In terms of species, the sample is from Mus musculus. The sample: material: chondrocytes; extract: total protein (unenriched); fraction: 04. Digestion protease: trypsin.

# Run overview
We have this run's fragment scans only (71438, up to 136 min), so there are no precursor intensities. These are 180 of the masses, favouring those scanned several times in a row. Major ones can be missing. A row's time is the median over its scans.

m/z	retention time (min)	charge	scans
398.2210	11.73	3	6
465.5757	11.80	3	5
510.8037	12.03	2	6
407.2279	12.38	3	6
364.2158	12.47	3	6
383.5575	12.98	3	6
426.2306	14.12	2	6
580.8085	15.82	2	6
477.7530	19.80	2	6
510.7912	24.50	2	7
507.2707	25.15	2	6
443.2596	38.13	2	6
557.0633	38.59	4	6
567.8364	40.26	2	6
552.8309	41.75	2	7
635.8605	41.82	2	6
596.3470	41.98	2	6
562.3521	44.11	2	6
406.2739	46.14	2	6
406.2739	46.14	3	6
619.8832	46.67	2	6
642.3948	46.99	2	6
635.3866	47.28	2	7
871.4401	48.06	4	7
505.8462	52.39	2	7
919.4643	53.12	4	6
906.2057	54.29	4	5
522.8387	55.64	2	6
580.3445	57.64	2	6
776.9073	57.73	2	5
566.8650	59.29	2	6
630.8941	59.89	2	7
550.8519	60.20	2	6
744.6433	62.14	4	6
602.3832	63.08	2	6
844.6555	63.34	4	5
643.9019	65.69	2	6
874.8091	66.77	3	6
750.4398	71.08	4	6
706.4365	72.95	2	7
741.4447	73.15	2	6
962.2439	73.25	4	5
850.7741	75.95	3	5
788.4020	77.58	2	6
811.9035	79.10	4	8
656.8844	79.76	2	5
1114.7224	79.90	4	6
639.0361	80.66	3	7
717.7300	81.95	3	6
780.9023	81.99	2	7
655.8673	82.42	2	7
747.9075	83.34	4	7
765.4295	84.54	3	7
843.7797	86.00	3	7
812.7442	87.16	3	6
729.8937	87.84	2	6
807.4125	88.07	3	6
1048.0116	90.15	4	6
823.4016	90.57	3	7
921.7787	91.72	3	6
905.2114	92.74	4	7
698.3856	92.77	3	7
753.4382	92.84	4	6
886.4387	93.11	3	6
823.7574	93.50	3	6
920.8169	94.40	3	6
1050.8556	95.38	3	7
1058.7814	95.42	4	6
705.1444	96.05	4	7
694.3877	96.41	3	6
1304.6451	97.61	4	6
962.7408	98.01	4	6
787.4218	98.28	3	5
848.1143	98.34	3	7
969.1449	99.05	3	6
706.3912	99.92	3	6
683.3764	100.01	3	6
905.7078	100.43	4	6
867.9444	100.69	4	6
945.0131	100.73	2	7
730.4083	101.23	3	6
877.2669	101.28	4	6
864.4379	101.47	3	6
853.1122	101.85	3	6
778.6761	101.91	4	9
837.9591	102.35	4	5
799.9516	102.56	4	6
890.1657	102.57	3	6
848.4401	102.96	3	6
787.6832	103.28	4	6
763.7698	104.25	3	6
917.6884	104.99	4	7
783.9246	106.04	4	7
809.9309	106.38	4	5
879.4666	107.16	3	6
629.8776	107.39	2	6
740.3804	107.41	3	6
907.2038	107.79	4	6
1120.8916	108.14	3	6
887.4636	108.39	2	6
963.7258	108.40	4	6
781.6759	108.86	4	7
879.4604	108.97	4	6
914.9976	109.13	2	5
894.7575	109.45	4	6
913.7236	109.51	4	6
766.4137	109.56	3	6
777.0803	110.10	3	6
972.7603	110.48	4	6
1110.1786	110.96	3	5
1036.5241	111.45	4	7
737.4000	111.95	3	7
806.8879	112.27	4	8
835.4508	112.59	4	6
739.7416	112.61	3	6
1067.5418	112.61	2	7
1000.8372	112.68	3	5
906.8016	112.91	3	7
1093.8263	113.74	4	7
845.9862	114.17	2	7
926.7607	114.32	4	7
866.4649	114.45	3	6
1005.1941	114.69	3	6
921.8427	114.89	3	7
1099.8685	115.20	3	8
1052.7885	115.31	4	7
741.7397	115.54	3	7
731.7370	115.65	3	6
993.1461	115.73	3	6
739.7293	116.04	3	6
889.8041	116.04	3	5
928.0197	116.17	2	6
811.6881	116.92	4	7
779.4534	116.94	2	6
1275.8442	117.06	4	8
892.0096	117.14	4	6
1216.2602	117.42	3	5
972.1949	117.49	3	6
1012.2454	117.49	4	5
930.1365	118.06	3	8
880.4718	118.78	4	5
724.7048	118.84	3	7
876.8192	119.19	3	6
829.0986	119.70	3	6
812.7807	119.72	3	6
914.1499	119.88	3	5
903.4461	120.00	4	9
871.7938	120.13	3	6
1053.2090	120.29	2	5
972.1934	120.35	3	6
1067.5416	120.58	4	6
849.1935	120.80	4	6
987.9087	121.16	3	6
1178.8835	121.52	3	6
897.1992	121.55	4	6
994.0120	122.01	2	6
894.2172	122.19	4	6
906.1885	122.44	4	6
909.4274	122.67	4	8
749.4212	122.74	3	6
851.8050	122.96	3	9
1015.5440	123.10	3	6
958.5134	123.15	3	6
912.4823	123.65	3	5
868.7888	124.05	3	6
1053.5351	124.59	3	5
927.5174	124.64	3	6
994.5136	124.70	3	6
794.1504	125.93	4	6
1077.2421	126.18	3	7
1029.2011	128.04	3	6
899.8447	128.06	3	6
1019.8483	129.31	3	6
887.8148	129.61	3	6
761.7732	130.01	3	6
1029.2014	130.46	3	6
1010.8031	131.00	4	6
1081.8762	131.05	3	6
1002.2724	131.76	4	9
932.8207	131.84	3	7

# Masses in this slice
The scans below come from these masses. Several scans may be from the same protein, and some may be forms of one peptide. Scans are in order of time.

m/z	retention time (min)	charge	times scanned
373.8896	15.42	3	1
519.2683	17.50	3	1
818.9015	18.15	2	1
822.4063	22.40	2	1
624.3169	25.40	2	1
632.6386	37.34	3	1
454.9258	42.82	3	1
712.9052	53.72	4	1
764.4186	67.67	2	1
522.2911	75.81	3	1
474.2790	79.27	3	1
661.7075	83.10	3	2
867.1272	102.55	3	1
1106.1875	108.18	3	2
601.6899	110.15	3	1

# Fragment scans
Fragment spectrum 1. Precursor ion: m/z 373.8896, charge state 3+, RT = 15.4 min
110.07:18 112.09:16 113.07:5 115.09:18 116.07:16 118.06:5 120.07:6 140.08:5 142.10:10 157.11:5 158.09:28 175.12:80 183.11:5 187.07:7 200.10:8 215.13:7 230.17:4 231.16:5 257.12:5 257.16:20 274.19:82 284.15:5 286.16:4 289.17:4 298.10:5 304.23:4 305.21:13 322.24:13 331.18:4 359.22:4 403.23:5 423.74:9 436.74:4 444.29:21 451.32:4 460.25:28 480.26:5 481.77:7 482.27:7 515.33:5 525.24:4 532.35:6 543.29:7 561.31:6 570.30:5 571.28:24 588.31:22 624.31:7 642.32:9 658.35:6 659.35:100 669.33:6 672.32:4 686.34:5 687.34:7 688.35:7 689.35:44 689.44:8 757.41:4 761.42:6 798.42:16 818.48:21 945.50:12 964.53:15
ID: (tmtpro)-RAQGEVR, almost certain
Protein: Plexin-B2 (Plxnb2, B2RXS4)
Peaks accounted for:
m/z 175.12: y1 +R
m/z 274.19: y2 +V
m/z 403.23: y3 +E
m/z 460.25: y4 +G
m/z 588.31: y5 +Q
m/z 659.35: y6 +A
m/z 231.16: b1 2+ +(tmtpro)-R
m/z 532.35: b2 +A
m/z 359.22: b4 2+ +QG
m/z 423.74: b5 2+ +E
m/z 157.11: y1-H2O
m/z 158.09: y1-NH3
m/z 257.16: y2-NH3
m/z 570.30: y5-H2O
m/z 571.28: y5-NH3
m/z 642.32: y6-NH3
m/z 515.33: b2-NH3
m/z 187.07: GE internal
m/z 200.10: AQ internal
m/z 257.12: AQG internal
m/z 112.09: imm R-NH3
m/z 305.21: intact tag

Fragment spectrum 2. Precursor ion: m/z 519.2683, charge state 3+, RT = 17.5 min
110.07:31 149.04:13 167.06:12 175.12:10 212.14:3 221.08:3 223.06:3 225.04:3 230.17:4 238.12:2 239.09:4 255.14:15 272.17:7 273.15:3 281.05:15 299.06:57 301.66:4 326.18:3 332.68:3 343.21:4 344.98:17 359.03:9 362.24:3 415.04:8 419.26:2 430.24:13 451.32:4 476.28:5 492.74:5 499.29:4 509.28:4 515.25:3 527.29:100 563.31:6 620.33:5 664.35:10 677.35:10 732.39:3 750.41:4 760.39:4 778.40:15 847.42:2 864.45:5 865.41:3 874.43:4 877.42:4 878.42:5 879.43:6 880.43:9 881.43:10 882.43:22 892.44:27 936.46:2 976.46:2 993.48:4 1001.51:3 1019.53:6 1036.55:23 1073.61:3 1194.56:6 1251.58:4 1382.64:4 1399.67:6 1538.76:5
ID: (tmtpro)-GGGSGGTNHPSAPR, almost certain
Protein: Protein PRRC2A (Prrc2a, Q7TSC1)
Peaks accounted for:
m/z 175.12: y1 +R
m/z 272.17: y2 +P
m/z 343.21: y3 +A
m/z 430.24: y4 +S
m/z 527.29: y5 +P
m/z 664.35: y6 +H
m/z 332.68: y6 2+
m/z 936.46: y9 +GTN
m/z 993.48: y10 +G
m/z 1194.56: y13 +GGS
m/z 362.24: b1 +(tmtpro)-G
m/z 419.26: b2 +G
m/z 476.28: b3 +G
m/z 563.31: b4 +S
m/z 620.33: b5 +G
m/z 677.35: b6 +G
m/z 778.40: b7 +T
m/z 892.44: b8 +N
m/z 515.25: b9 2+ +H
m/z 255.14: y2-NH3
m/z 326.18: y3-NH3
m/z 509.28: y5-H2O
m/z 976.46: y10-NH3
m/z 760.39: b7-H2O
m/z 874.43: b8-H2O
m/z 750.41: a7
m/z 864.45: a8
m/z 110.07: imm H

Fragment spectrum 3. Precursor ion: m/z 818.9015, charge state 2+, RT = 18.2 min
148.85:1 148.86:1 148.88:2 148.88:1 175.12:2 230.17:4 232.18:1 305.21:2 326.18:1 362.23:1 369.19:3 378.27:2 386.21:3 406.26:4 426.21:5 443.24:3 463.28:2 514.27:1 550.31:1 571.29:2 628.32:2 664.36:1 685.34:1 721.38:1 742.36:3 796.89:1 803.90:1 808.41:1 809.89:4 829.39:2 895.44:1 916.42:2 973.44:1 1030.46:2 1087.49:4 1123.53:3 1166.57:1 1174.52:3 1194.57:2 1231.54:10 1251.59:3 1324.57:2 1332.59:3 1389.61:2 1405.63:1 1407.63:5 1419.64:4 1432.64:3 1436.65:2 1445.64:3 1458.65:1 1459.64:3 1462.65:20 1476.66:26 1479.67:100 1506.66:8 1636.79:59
ID: (tmtpro)-TGSGGGSSGGGGAGPGGR, almost certain
Protein: Protein PRRC2A (Prrc2a, Q7TSC1)
Peaks accounted for:
m/z 175.12: y1 +R
m/z 386.21: y4 +PGG
m/z 443.24: y5 +G
m/z 514.27: y6 +A
m/z 571.29: y7 +G
m/z 628.32: y8 +G
m/z 685.34: y9 +G
m/z 742.36: y10 +G
m/z 829.39: y11 +S
m/z 916.42: y12 +S
m/z 973.44: y13 +G
m/z 1030.46: y14 +G
m/z 1087.49: y15 +G
m/z 1174.52: y16 +S
m/z 1231.54: y17 +G
m/z 406.26: b1 +(tmtpro)-T
m/z 463.28: b2 +G
m/z 550.31: b3 +S
m/z 664.36: b5 +GG
m/z 721.38: b6 +G
m/z 808.41: b7 +S
m/z 895.44: b8 +S
m/z 1123.53: b12
m/z 1194.57: b13 +A
m/z 1251.59: b14 +G
m/z 369.19: y4-NH3
m/z 426.21: y5-NH3
m/z 378.27: a1
m/z 1166.57: a13
m/z 809.89: precursor-H2O 2+
m/z 1636.79: precursor
m/z 305.21: intact tag

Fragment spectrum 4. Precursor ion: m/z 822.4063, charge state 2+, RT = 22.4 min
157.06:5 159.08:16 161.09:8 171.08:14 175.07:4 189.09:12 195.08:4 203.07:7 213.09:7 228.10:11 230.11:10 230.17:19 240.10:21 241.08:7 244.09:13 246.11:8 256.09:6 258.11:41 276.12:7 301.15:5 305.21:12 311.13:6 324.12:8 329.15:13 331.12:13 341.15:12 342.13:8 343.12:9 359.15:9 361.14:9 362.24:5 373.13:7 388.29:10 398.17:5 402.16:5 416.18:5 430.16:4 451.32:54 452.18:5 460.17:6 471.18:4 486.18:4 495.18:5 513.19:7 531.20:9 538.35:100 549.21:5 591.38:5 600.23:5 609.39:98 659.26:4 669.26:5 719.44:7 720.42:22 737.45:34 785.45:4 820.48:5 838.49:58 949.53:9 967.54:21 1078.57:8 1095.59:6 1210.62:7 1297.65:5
ID: TSSASDQETQASK(tmtpro), almost certain
Protein: Serine/threonine-protein kinase MRCK beta (Cdc42bpb, Q7TT50)
Peaks accounted for:
m/z 451.32: y1 +K(tmtpro)
m/z 538.35: y2 +S
m/z 609.39: y3 +A
m/z 737.45: y4 +Q
m/z 838.49: y5 +T
m/z 967.54: y6 +E
m/z 1095.59: y7 +Q
m/z 1210.62: y8 +D
m/z 1297.65: y9 +S
m/z 189.09: b2 +TS
m/z 276.12: b3 +S
m/z 549.21: b6 +ASD
m/z 591.38: y3-H2O
m/z 719.44: y4-H2O
m/z 720.42: y4-NH3
m/z 820.48: y5-H2O
m/z 949.53: y6-H2O
m/z 1078.57: y7-NH3
m/z 171.08: b2-H2O
m/z 258.11: b3-H2O
m/z 329.15: b4-H2O
m/z 416.18: b5-H2O
m/z 531.20: b6-H2O
m/z 659.26: b7-H2O
m/z 161.09: a2
m/z 157.06: SS-H2O internal
m/z 159.08: SA internal
m/z 175.07: SS internal
m/z 203.07: SD internal
m/z 228.10: SSA-H2O internal
m/z 230.11: TQ internal
m/z 244.09: DQ internal
m/z 246.11: SSA internal
m/z 301.15: TQA internal
m/z 331.12: SDQ internal
m/z 341.15: QET-H2O internal
m/z 359.15: QET internal
m/z 361.14: SASD internal
m/z 373.13: DQE internal
m/z 402.16: ASDQ internal
m/z 460.17: SDQE internal
m/z 305.21: intact tag

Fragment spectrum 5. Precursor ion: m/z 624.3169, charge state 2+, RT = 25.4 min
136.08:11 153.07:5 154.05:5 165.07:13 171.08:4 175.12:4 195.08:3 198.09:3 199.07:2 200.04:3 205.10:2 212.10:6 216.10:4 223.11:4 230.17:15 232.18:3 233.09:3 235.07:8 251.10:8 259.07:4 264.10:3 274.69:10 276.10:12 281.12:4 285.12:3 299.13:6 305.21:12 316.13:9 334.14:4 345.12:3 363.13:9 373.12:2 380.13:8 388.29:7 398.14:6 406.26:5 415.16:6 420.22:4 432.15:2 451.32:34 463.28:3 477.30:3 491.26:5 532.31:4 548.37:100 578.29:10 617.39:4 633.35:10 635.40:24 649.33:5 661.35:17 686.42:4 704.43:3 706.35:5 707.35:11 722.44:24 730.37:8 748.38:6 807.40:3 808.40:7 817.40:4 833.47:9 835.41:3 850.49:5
ID: YSM(ox)QSSPK(tmtpro), almost certain
Protein: Cathepsin D (Ctsd, P18242)
Peaks accounted for:
m/z 451.32: y1 +K(tmtpro)
m/z 548.37: y2 +P
m/z 635.40: y3 +S
m/z 722.44: y4 +S
m/z 850.49: y5 +Q
m/z 251.10: b2 +YS
m/z 398.14: b3 +M(ox)
m/z 617.39: y3-H2O
m/z 704.43: y4-H2O
m/z 833.47: y5-NH3
m/z 233.09: b2-H2O
m/z 334.14: b3-CH4SO
m/z 380.13: b3-H2O
m/z 223.11: a2
m/z 198.09: QS-H2O internal
m/z 216.10: QS internal
m/z 235.07: SM(ox) internal
m/z 276.10: M(ox)Q internal
m/z 345.12: SM(ox)Q-H2O internal
m/z 363.13: SM(ox)Q internal
m/z 136.08: imm Y
m/z 305.21: intact tag

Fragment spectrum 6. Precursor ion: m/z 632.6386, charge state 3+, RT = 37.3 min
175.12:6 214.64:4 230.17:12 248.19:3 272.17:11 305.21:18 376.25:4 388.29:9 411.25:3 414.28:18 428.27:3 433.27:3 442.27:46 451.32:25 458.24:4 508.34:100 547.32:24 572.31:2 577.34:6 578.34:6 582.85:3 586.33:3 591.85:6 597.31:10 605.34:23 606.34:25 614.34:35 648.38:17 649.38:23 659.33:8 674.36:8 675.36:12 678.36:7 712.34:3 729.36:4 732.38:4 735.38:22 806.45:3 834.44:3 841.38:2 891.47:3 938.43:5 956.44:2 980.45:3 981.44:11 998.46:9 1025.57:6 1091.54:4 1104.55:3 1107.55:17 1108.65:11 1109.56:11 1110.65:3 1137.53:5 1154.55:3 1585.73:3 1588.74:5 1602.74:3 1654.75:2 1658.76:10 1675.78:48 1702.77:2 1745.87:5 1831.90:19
ID: (tmtpro)-AGNMGVGM(ox)EDGERPR, almost certain
Protein: Protein PRRC2A (Prrc2a, Q7TSC1)
Peaks accounted for:
m/z 175.12: y1 +R
m/z 272.17: y2 +P
m/z 428.27: y3 +R
m/z 214.64: y3 2+
m/z 614.34: y5 +GE
m/z 729.36: y6 +D
m/z 376.25: b1 +(tmtpro)-A
m/z 433.27: b2 +G
m/z 547.32: b3 +N
m/z 678.36: b4 +M
m/z 735.38: b5 +G
m/z 834.44: b6 +V
m/z 891.47: b7 +G
m/z 411.25: y3-NH3
m/z 597.31: y5-NH3
m/z 712.34: y6-NH3
m/z 841.38: y7-NH3
m/z 998.46: y9-CH4SO
m/z 1154.55: y11-CH4SO
m/z 806.45: a6
m/z 305.21: intact tag

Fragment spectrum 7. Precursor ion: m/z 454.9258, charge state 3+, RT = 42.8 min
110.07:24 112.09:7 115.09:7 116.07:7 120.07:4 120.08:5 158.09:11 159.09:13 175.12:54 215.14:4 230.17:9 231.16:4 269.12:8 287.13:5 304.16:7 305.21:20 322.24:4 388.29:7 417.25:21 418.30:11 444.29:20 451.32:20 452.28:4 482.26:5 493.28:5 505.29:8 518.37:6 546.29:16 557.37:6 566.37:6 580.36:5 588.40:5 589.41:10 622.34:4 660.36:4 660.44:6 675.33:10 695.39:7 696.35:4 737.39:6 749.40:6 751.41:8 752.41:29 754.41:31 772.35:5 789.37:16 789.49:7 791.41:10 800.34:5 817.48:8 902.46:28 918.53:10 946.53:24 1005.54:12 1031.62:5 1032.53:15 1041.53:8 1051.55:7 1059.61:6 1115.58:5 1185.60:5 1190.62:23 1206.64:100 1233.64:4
ID: (tmtpro)-RLNEELER, about even; or (tmtpro)-RINEEIER, about even
Protein: Serine/threonine-protein kinase MRCK beta (Cdc42bpb, Q7TT50) (or a close relative)
Fragments explained for the first candidate:
m/z 175.12: y1 +R
m/z 304.16: y2 +E
m/z 417.25: y3 +L
m/z 546.29: y4 +E
m/z 675.33: y5 +E
m/z 789.37: y6 +N
m/z 902.46: y7 +L
m/z 231.16: b1 2+ +(tmtpro)-R
m/z 817.48: b4 +LNE
m/z 946.53: b5 +E
m/z 1059.61: b6 +L
m/z 158.09: y1-NH3
m/z 287.13: y2-NH3
m/z 772.35: y6-NH3
m/z 557.37: b2-NH3
m/z 660.44: a3
m/z 789.49: a4
m/z 918.53: a5
m/z 1031.62: a6
m/z 112.09: imm R-NH3
m/z 305.21: intact tag

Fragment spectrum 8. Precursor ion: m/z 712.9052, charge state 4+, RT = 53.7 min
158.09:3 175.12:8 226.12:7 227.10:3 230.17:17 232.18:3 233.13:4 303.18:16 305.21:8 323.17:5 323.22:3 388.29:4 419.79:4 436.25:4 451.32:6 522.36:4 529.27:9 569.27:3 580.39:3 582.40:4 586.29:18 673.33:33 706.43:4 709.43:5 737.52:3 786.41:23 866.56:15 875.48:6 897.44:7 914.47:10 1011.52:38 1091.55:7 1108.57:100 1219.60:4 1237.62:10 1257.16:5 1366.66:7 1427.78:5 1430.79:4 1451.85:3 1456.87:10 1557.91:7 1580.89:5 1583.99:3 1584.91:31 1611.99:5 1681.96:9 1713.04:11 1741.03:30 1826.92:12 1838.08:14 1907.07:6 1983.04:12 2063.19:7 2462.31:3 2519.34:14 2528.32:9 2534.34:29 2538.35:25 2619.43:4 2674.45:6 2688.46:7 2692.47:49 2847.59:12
ID: (tmtpro)-K(tmtpro)EPSK(tmtpro)EEPPQLSGPEAGR, almost certain
Protein: Protein PRRC2A (Prrc2a, Q7TSC1)
Peaks accounted for:
m/z 175.12: y1 +R
m/z 303.18: y3 +AG
m/z 529.27: y5 +PE
m/z 586.29: y6 +G
m/z 673.33: y7 +S
m/z 786.41: y8 +L
m/z 914.47: y9 +Q
m/z 1011.52: y10 +P
m/z 1108.57: y11 +P
m/z 1237.62: y12 +E
m/z 1366.66: y13 +E
m/z 1983.04: y16 +PSK(tmtpro)
m/z 737.52: b1 +(tmtpro)-K(tmtpro)
m/z 866.56: b2 +E
m/z 1611.99: b6
m/z 1741.03: b7 +E
m/z 1838.08: b8 +P
m/z 2063.19: b10 +PQ
m/z 158.09: y1-NH3
m/z 569.27: y6-NH3
m/z 897.44: y9-NH3
m/z 1091.55: y11-NH3
m/z 1219.60: y12-H2O
m/z 1583.99: a6
m/z 1713.04: a7
m/z 226.12: PQ internal
m/z 227.10: EP internal
m/z 323.17: PPQ internal
m/z 436.25: PPQL internal
m/z 875.48: PSK(tmtpro)EE internal
m/z 305.21: intact tag

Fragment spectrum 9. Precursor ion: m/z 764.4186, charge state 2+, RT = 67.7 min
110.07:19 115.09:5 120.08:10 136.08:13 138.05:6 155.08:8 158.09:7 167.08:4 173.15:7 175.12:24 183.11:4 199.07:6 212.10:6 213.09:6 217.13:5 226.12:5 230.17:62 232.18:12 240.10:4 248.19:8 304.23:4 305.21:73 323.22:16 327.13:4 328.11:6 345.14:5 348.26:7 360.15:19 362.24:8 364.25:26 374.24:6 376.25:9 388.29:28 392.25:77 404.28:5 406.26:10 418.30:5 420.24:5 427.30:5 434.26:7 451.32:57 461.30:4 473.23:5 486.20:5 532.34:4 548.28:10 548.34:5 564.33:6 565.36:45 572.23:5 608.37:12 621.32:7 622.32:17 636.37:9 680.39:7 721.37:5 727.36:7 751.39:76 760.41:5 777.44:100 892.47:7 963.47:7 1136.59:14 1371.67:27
ID: (tmtpro)-SPFDPDNK(tmtpro), almost certain
Protein: Sarcosine dehydrogenase, mitochondrial (Sardh, Q99LB7)
Peaks accounted for:
m/z 451.32: y1 +K(tmtpro)
m/z 565.36: y2 +N
m/z 680.39: y3 +D
m/z 777.44: y4 +P
m/z 892.47: y5 +D
m/z 1136.59: y7 +PF
m/z 392.25: b1 +(tmtpro)-S
m/z 636.37: b3 +PF
m/z 751.39: b4 +D
m/z 963.47: b6 +PD
m/z 548.34: y2-NH3
m/z 760.41: y4-NH3
m/z 364.25: a1
m/z 461.30: a2
m/z 608.37: a3
m/z 213.09: DP internal
m/z 327.13: PDN internal
m/z 360.15: PFD internal
m/z 572.23: PFDPD internal
m/z 120.08: imm F
m/z 305.21: intact tag

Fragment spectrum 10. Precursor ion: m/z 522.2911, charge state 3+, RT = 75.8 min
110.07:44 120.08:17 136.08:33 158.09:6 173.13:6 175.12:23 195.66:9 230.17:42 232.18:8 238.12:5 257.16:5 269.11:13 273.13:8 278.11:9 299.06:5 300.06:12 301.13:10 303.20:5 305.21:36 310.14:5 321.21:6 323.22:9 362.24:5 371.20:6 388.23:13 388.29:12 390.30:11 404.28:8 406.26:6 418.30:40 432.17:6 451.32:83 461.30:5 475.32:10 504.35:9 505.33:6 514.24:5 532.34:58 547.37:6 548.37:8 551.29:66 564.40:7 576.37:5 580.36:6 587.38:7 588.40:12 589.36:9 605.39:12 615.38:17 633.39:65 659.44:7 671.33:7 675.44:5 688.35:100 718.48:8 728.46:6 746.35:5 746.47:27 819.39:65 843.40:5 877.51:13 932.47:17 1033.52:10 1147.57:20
ID: (tmtpro)-INTLMHYNVR, almost certain
Protein: Plexin-B2 (Plxnb2, B2RXS4)
Peaks accounted for:
m/z 175.12: y1 +R
m/z 388.23: y3 +NV
m/z 551.29: y4 +Y
m/z 688.35: y5 +H
m/z 819.39: y6 +M
m/z 932.47: y7 +L
m/z 1033.52: y8 +T
m/z 1147.57: y9 +N
m/z 418.30: b1 +(tmtpro)-I
m/z 532.34: b2 +N
m/z 633.39: b3 +T
m/z 746.47: b4 +L
m/z 877.51: b5 +M
m/z 158.09: y1-NH3
m/z 257.16: y2-NH3
m/z 371.20: y3-NH3
m/z 671.33: y5-NH3
m/z 615.38: b3-H2O
m/z 728.46: b4-H2O
m/z 390.30: a1
m/z 504.35: a2
m/z 605.39: a3
m/z 718.48: a4
m/z 269.11: MH internal
m/z 273.13: HY-CO internal
m/z 278.11: YN internal
m/z 301.13: HY internal
m/z 432.17: MHY internal
m/z 514.24: HYNV internal
m/z 110.07: imm H
m/z 136.08: imm Y
m/z 305.21: intact tag

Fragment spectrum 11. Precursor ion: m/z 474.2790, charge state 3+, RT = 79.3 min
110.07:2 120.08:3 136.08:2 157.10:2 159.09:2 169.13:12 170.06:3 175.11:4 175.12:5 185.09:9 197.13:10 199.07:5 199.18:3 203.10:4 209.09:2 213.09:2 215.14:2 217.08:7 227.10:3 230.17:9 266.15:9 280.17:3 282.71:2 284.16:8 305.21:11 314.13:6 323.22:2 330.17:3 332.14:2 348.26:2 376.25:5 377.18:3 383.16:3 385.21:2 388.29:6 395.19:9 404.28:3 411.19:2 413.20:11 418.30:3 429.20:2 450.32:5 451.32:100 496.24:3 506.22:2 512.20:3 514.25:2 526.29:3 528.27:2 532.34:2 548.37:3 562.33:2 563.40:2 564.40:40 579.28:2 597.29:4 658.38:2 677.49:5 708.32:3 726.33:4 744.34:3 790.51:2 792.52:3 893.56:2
ID: TTEPVSELLK(tmtpro), almost certain
Protein: Cathepsin D (Ctsd, P18242)
Peaks accounted for:
m/z 451.32: y1 +K(tmtpro)
m/z 564.40: y2 +L
m/z 282.71: y2 2+
m/z 677.49: y3 +L
m/z 893.56: y5 +SE
m/z 203.10: b2 +TT
m/z 332.14: b3 +E
m/z 429.20: b4 +P
m/z 528.27: b5 +V
m/z 744.34: b7 +SE
m/z 185.09: b2-H2O
m/z 314.13: b3-H2O
m/z 411.19: b4-H2O
m/z 597.29: b6-H2O
m/z 726.33: b7-H2O
m/z 175.11: a2
m/z 169.13: PV-CO internal
m/z 197.13: PV internal
m/z 199.07: SE-H2O internal
m/z 209.09: EP-H2O internal
m/z 217.08: SE internal
m/z 227.10: EP internal
m/z 266.15: PVS-H2O internal
m/z 284.16: PVS internal
m/z 330.17: SEL internal
m/z 413.20: EPVS internal
m/z 526.29: PVSEL internal
m/z 305.21: intact tag

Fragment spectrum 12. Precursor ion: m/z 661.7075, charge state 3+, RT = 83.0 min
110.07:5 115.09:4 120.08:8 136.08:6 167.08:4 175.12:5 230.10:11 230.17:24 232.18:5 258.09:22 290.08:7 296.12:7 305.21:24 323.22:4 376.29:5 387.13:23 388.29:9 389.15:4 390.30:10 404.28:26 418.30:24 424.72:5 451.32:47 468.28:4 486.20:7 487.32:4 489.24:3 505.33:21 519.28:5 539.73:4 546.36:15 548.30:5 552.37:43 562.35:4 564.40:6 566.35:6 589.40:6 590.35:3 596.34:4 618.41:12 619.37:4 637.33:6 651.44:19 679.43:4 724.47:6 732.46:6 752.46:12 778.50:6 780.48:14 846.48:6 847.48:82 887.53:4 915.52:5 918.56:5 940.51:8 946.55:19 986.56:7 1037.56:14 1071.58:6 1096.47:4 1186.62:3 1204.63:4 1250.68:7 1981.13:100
ID: (tmtpro)-VTLNDVPC(cam)EVTK(tmtpro), almost certain
Protein: Plexin-B2 (Plxnb2, B2RXS4)
Peaks accounted for:
m/z 451.32: y1 +K(tmtpro)
m/z 552.37: y2 +T
m/z 651.44: y3 +V
m/z 780.48: y4 +E
m/z 940.51: y5 +C(cam)
m/z 1037.56: y6 +P
m/z 519.28: y6 2+
m/z 404.28: b1 +(tmtpro)-V
m/z 505.33: b2 +T
m/z 618.41: b3 +L
m/z 732.46: b4 +N
m/z 847.48: b5 +D
m/z 946.55: b6 +V
m/z 487.32: b2-H2O
m/z 376.29: a1
m/z 918.56: a6
m/z 230.10: PC(cam)-CO internal
m/z 258.09: PC(cam) internal
m/z 290.08: C(cam)E internal
m/z 387.13: PC(cam)E internal
m/z 389.15: C(cam)EV internal
m/z 486.20: VPC(cam)E internal
m/z 305.21: intact tag

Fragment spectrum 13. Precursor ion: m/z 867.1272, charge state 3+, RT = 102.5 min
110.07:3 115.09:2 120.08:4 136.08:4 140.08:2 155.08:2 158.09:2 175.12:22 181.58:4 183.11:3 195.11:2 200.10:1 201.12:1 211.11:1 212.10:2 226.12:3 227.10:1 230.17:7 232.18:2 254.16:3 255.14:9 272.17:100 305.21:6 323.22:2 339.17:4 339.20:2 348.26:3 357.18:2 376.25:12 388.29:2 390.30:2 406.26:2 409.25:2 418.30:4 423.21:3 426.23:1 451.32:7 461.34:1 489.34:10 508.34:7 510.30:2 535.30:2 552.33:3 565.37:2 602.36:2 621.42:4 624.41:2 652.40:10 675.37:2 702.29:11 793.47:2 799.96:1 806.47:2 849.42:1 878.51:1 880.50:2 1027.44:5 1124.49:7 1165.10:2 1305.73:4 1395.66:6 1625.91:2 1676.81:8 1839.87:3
ID: (tmtpro)-ALYPGALGRPPPMPPMNFDPR isolated at M+1, highly likely
Protein: Protein PRRC2A (Prrc2a, Q7TSC1)
Peaks accounted for:
m/z 175.12: y1 +R
m/z 272.17: y2 +P
m/z 1395.66: y12
m/z 376.25: b1 +(tmtpro)-A
m/z 489.34: b2 +L
m/z 652.40: b3 +Y
m/z 806.47: b5 +PG
m/z 602.36: b9 2+
m/z 1625.91: b13
m/z 158.09: y1-NH3
m/z 254.16: y2-H2O
m/z 255.14: y2-NH3
m/z 348.26: a1
m/z 461.34: a2
m/z 624.41: a3
m/z 155.08: PG internal
m/z 195.11: PP internal
m/z 226.12: PGA internal
m/z 339.20: PGAL internal
m/z 423.21: PPPM internal
m/z 552.33: PGALGR internal
m/z 702.29: PPMNFD internal
m/z 120.08: imm F
m/z 136.08: imm Y
m/z 305.21: intact tag

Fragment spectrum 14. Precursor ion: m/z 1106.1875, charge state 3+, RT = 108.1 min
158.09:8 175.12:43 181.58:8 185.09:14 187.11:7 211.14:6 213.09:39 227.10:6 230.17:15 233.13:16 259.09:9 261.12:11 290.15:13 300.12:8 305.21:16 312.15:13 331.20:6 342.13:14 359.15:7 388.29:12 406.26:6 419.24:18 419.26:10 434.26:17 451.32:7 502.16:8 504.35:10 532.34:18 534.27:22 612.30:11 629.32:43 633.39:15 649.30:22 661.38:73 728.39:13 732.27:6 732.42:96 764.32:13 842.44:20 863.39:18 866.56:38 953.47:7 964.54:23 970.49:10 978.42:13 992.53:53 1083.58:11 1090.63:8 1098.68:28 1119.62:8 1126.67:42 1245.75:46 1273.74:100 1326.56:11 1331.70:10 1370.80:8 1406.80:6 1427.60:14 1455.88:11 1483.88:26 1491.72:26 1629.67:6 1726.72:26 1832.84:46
ID: (tmtpro)-NLEAPYIPDVSSPSDTSNFDVDDDMLR, almost certain
Protein: Serine/threonine-protein kinase MRCK beta (Cdc42bpb, Q7TT50)
Peaks accounted for:
m/z 175.12: y1 +R
m/z 419.24: y3 +ML
m/z 534.27: y4 +D
m/z 649.30: y5 +D
m/z 764.32: y6 +D
m/z 863.39: y7 +V
m/z 978.42: y8 +D
m/z 1326.56: y11 +SNF
m/z 1427.60: y12 +T
m/z 1629.67: y14 +SD
m/z 1726.72: y15 +P
m/z 419.26: b1 +(tmtpro)-N
m/z 532.34: b2 +L
m/z 661.38: b3 +E
m/z 732.42: b4 +A
m/z 992.53: b6 +PY
m/z 158.09: y1-NH3
m/z 504.35: a2
m/z 633.39: a3
m/z 964.54: a6
m/z 300.12: PSD internal
m/z 312.15: PDV internal
m/z 359.15: SSPS internal
m/z 305.21: intact tag
Looks chimeric with: (tmtpro)-EK(tmtpro)PYFPIPEDC(cam)TFIQNVPLEDR (3+, m/z 1105.91): y2 290.15, y5 629.32, y6 728.39, y7 842.44, b2 866.56, y8 970.49, y9 1083.58, b4 1126.67, b5 1273.74, y11 1331.70, b6 1370.80, b7 1483.88, y12 1491.72, y15 1832.84

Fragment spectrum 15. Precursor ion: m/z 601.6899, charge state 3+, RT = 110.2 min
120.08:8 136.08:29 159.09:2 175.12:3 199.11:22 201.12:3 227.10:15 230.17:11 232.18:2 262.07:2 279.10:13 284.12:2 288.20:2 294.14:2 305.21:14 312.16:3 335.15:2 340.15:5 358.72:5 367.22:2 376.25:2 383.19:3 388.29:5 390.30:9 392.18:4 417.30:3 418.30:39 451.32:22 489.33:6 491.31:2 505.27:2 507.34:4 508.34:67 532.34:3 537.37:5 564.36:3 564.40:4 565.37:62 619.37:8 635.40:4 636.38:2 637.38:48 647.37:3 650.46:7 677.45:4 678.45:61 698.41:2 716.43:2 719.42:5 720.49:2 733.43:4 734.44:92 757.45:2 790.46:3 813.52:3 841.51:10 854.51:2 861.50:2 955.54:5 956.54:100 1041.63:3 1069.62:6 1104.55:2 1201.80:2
ID: (tmtpro)-LFLYDLPEGK(tmtpro), almost certain
Protein: Serine/threonine-protein kinase MRCK beta (Cdc42bpb, Q7TT50)
Peaks accounted for:
m/z 451.32: y1 +K(tmtpro)
m/z 508.34: y2 +G
m/z 637.38: y3 +E
m/z 734.44: y4 +P
m/z 418.30: b1 +(tmtpro)-L
m/z 565.37: b2 +F
m/z 678.45: b3 +L
m/z 841.51: b4 +Y
m/z 956.54: b5 +D
m/z 1069.62: b6 +L
m/z 491.31: y2-NH3
m/z 619.37: y3-H2O
m/z 716.43: y4-H2O
m/z 358.72: y4-H2O 2+
m/z 390.30: a1
m/z 537.37: a2
m/z 650.46: a3
m/z 813.52: a4
m/z 1041.63: a6
m/z 199.11: PE-CO internal
m/z 227.10: PE internal
m/z 279.10: YD internal
m/z 284.12: PEG internal
m/z 392.18: LYD internal
m/z 120.08: imm F
m/z 136.08: imm Y
m/z 305.21: intact tag

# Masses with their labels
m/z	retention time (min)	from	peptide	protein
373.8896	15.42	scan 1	(tmtpro)-RAQGEVR	Plxnb2
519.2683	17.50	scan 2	(tmtpro)-GGGSGGTNHPSAPR	Prrc2a
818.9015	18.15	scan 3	(tmtpro)-TGSGGGSSGGGGAGPGGR	Prrc2a
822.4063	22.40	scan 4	TSSASDQETQASK(tmtpro)	Cdc42bpb
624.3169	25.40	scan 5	YSM(ox)QSSPK(tmtpro)	Ctsd
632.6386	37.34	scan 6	(tmtpro)-AGNMGVGM(ox)EDGERPR	Prrc2a
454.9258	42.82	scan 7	(tmtpro)-RLNEELER (I or L uncertain)	Cdc42bpb (or a close relative)
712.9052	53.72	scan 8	(tmtpro)-K(tmtpro)EPSK(tmtpro)EEPPQLSGPEAGR	Prrc2a
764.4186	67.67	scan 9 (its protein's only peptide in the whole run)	(tmtpro)-SPFDPDNK(tmtpro)	Sardh (rests on one peptide)
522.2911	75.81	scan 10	(tmtpro)-INTLMHYNVR	Plxnb2
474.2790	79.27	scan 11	TTEPVSELLK(tmtpro)	Ctsd
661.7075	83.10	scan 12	(tmtpro)-VTLNDVPC(cam)EVTK(tmtpro)	Plxnb2
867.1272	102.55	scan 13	(tmtpro)-ALYPGALGRPPPMPPMNFDPR isolated at M+1	Prrc2a
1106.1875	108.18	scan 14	(tmtpro)-NLEAPYIPDVSSPSDTSNFDVDDDMLR	Cdc42bpb
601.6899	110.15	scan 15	(tmtpro)-LFLYDLPEGK(tmtpro)	Cdc42bpb

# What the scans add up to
- Scans 1, 10 and 12: 3 peptides of Plexin-B2 (Plxnb2, B2RXS4). These scans cover residues 534-540, 933-944 and 1546-1555 of its 1842 residues.
- Scans 2, 3, 6, 8 and 13: 5 peptides of Protein PRRC2A (Prrc2a, Q7TSC1). These scans cover residues 702-722, 886-903, 1065-1078, 1222-1236 and 1401-1418 of its 2158 residues.
- Scans 4, 7, 14 and 15: 4 peptides of Serine/threonine-protein kinase MRCK beta (Cdc42bpb, Q7TT50). These scans cover residues 352-378, 489-496, 968-980 and 1127-1136 of its 1713 residues. 1 of the peptides could also come from a close relative.
- Scans 5 and 11: 2 peptides of Cathepsin D (Ctsd, P18242). These scans cover residues 55-72 of its 410 residues.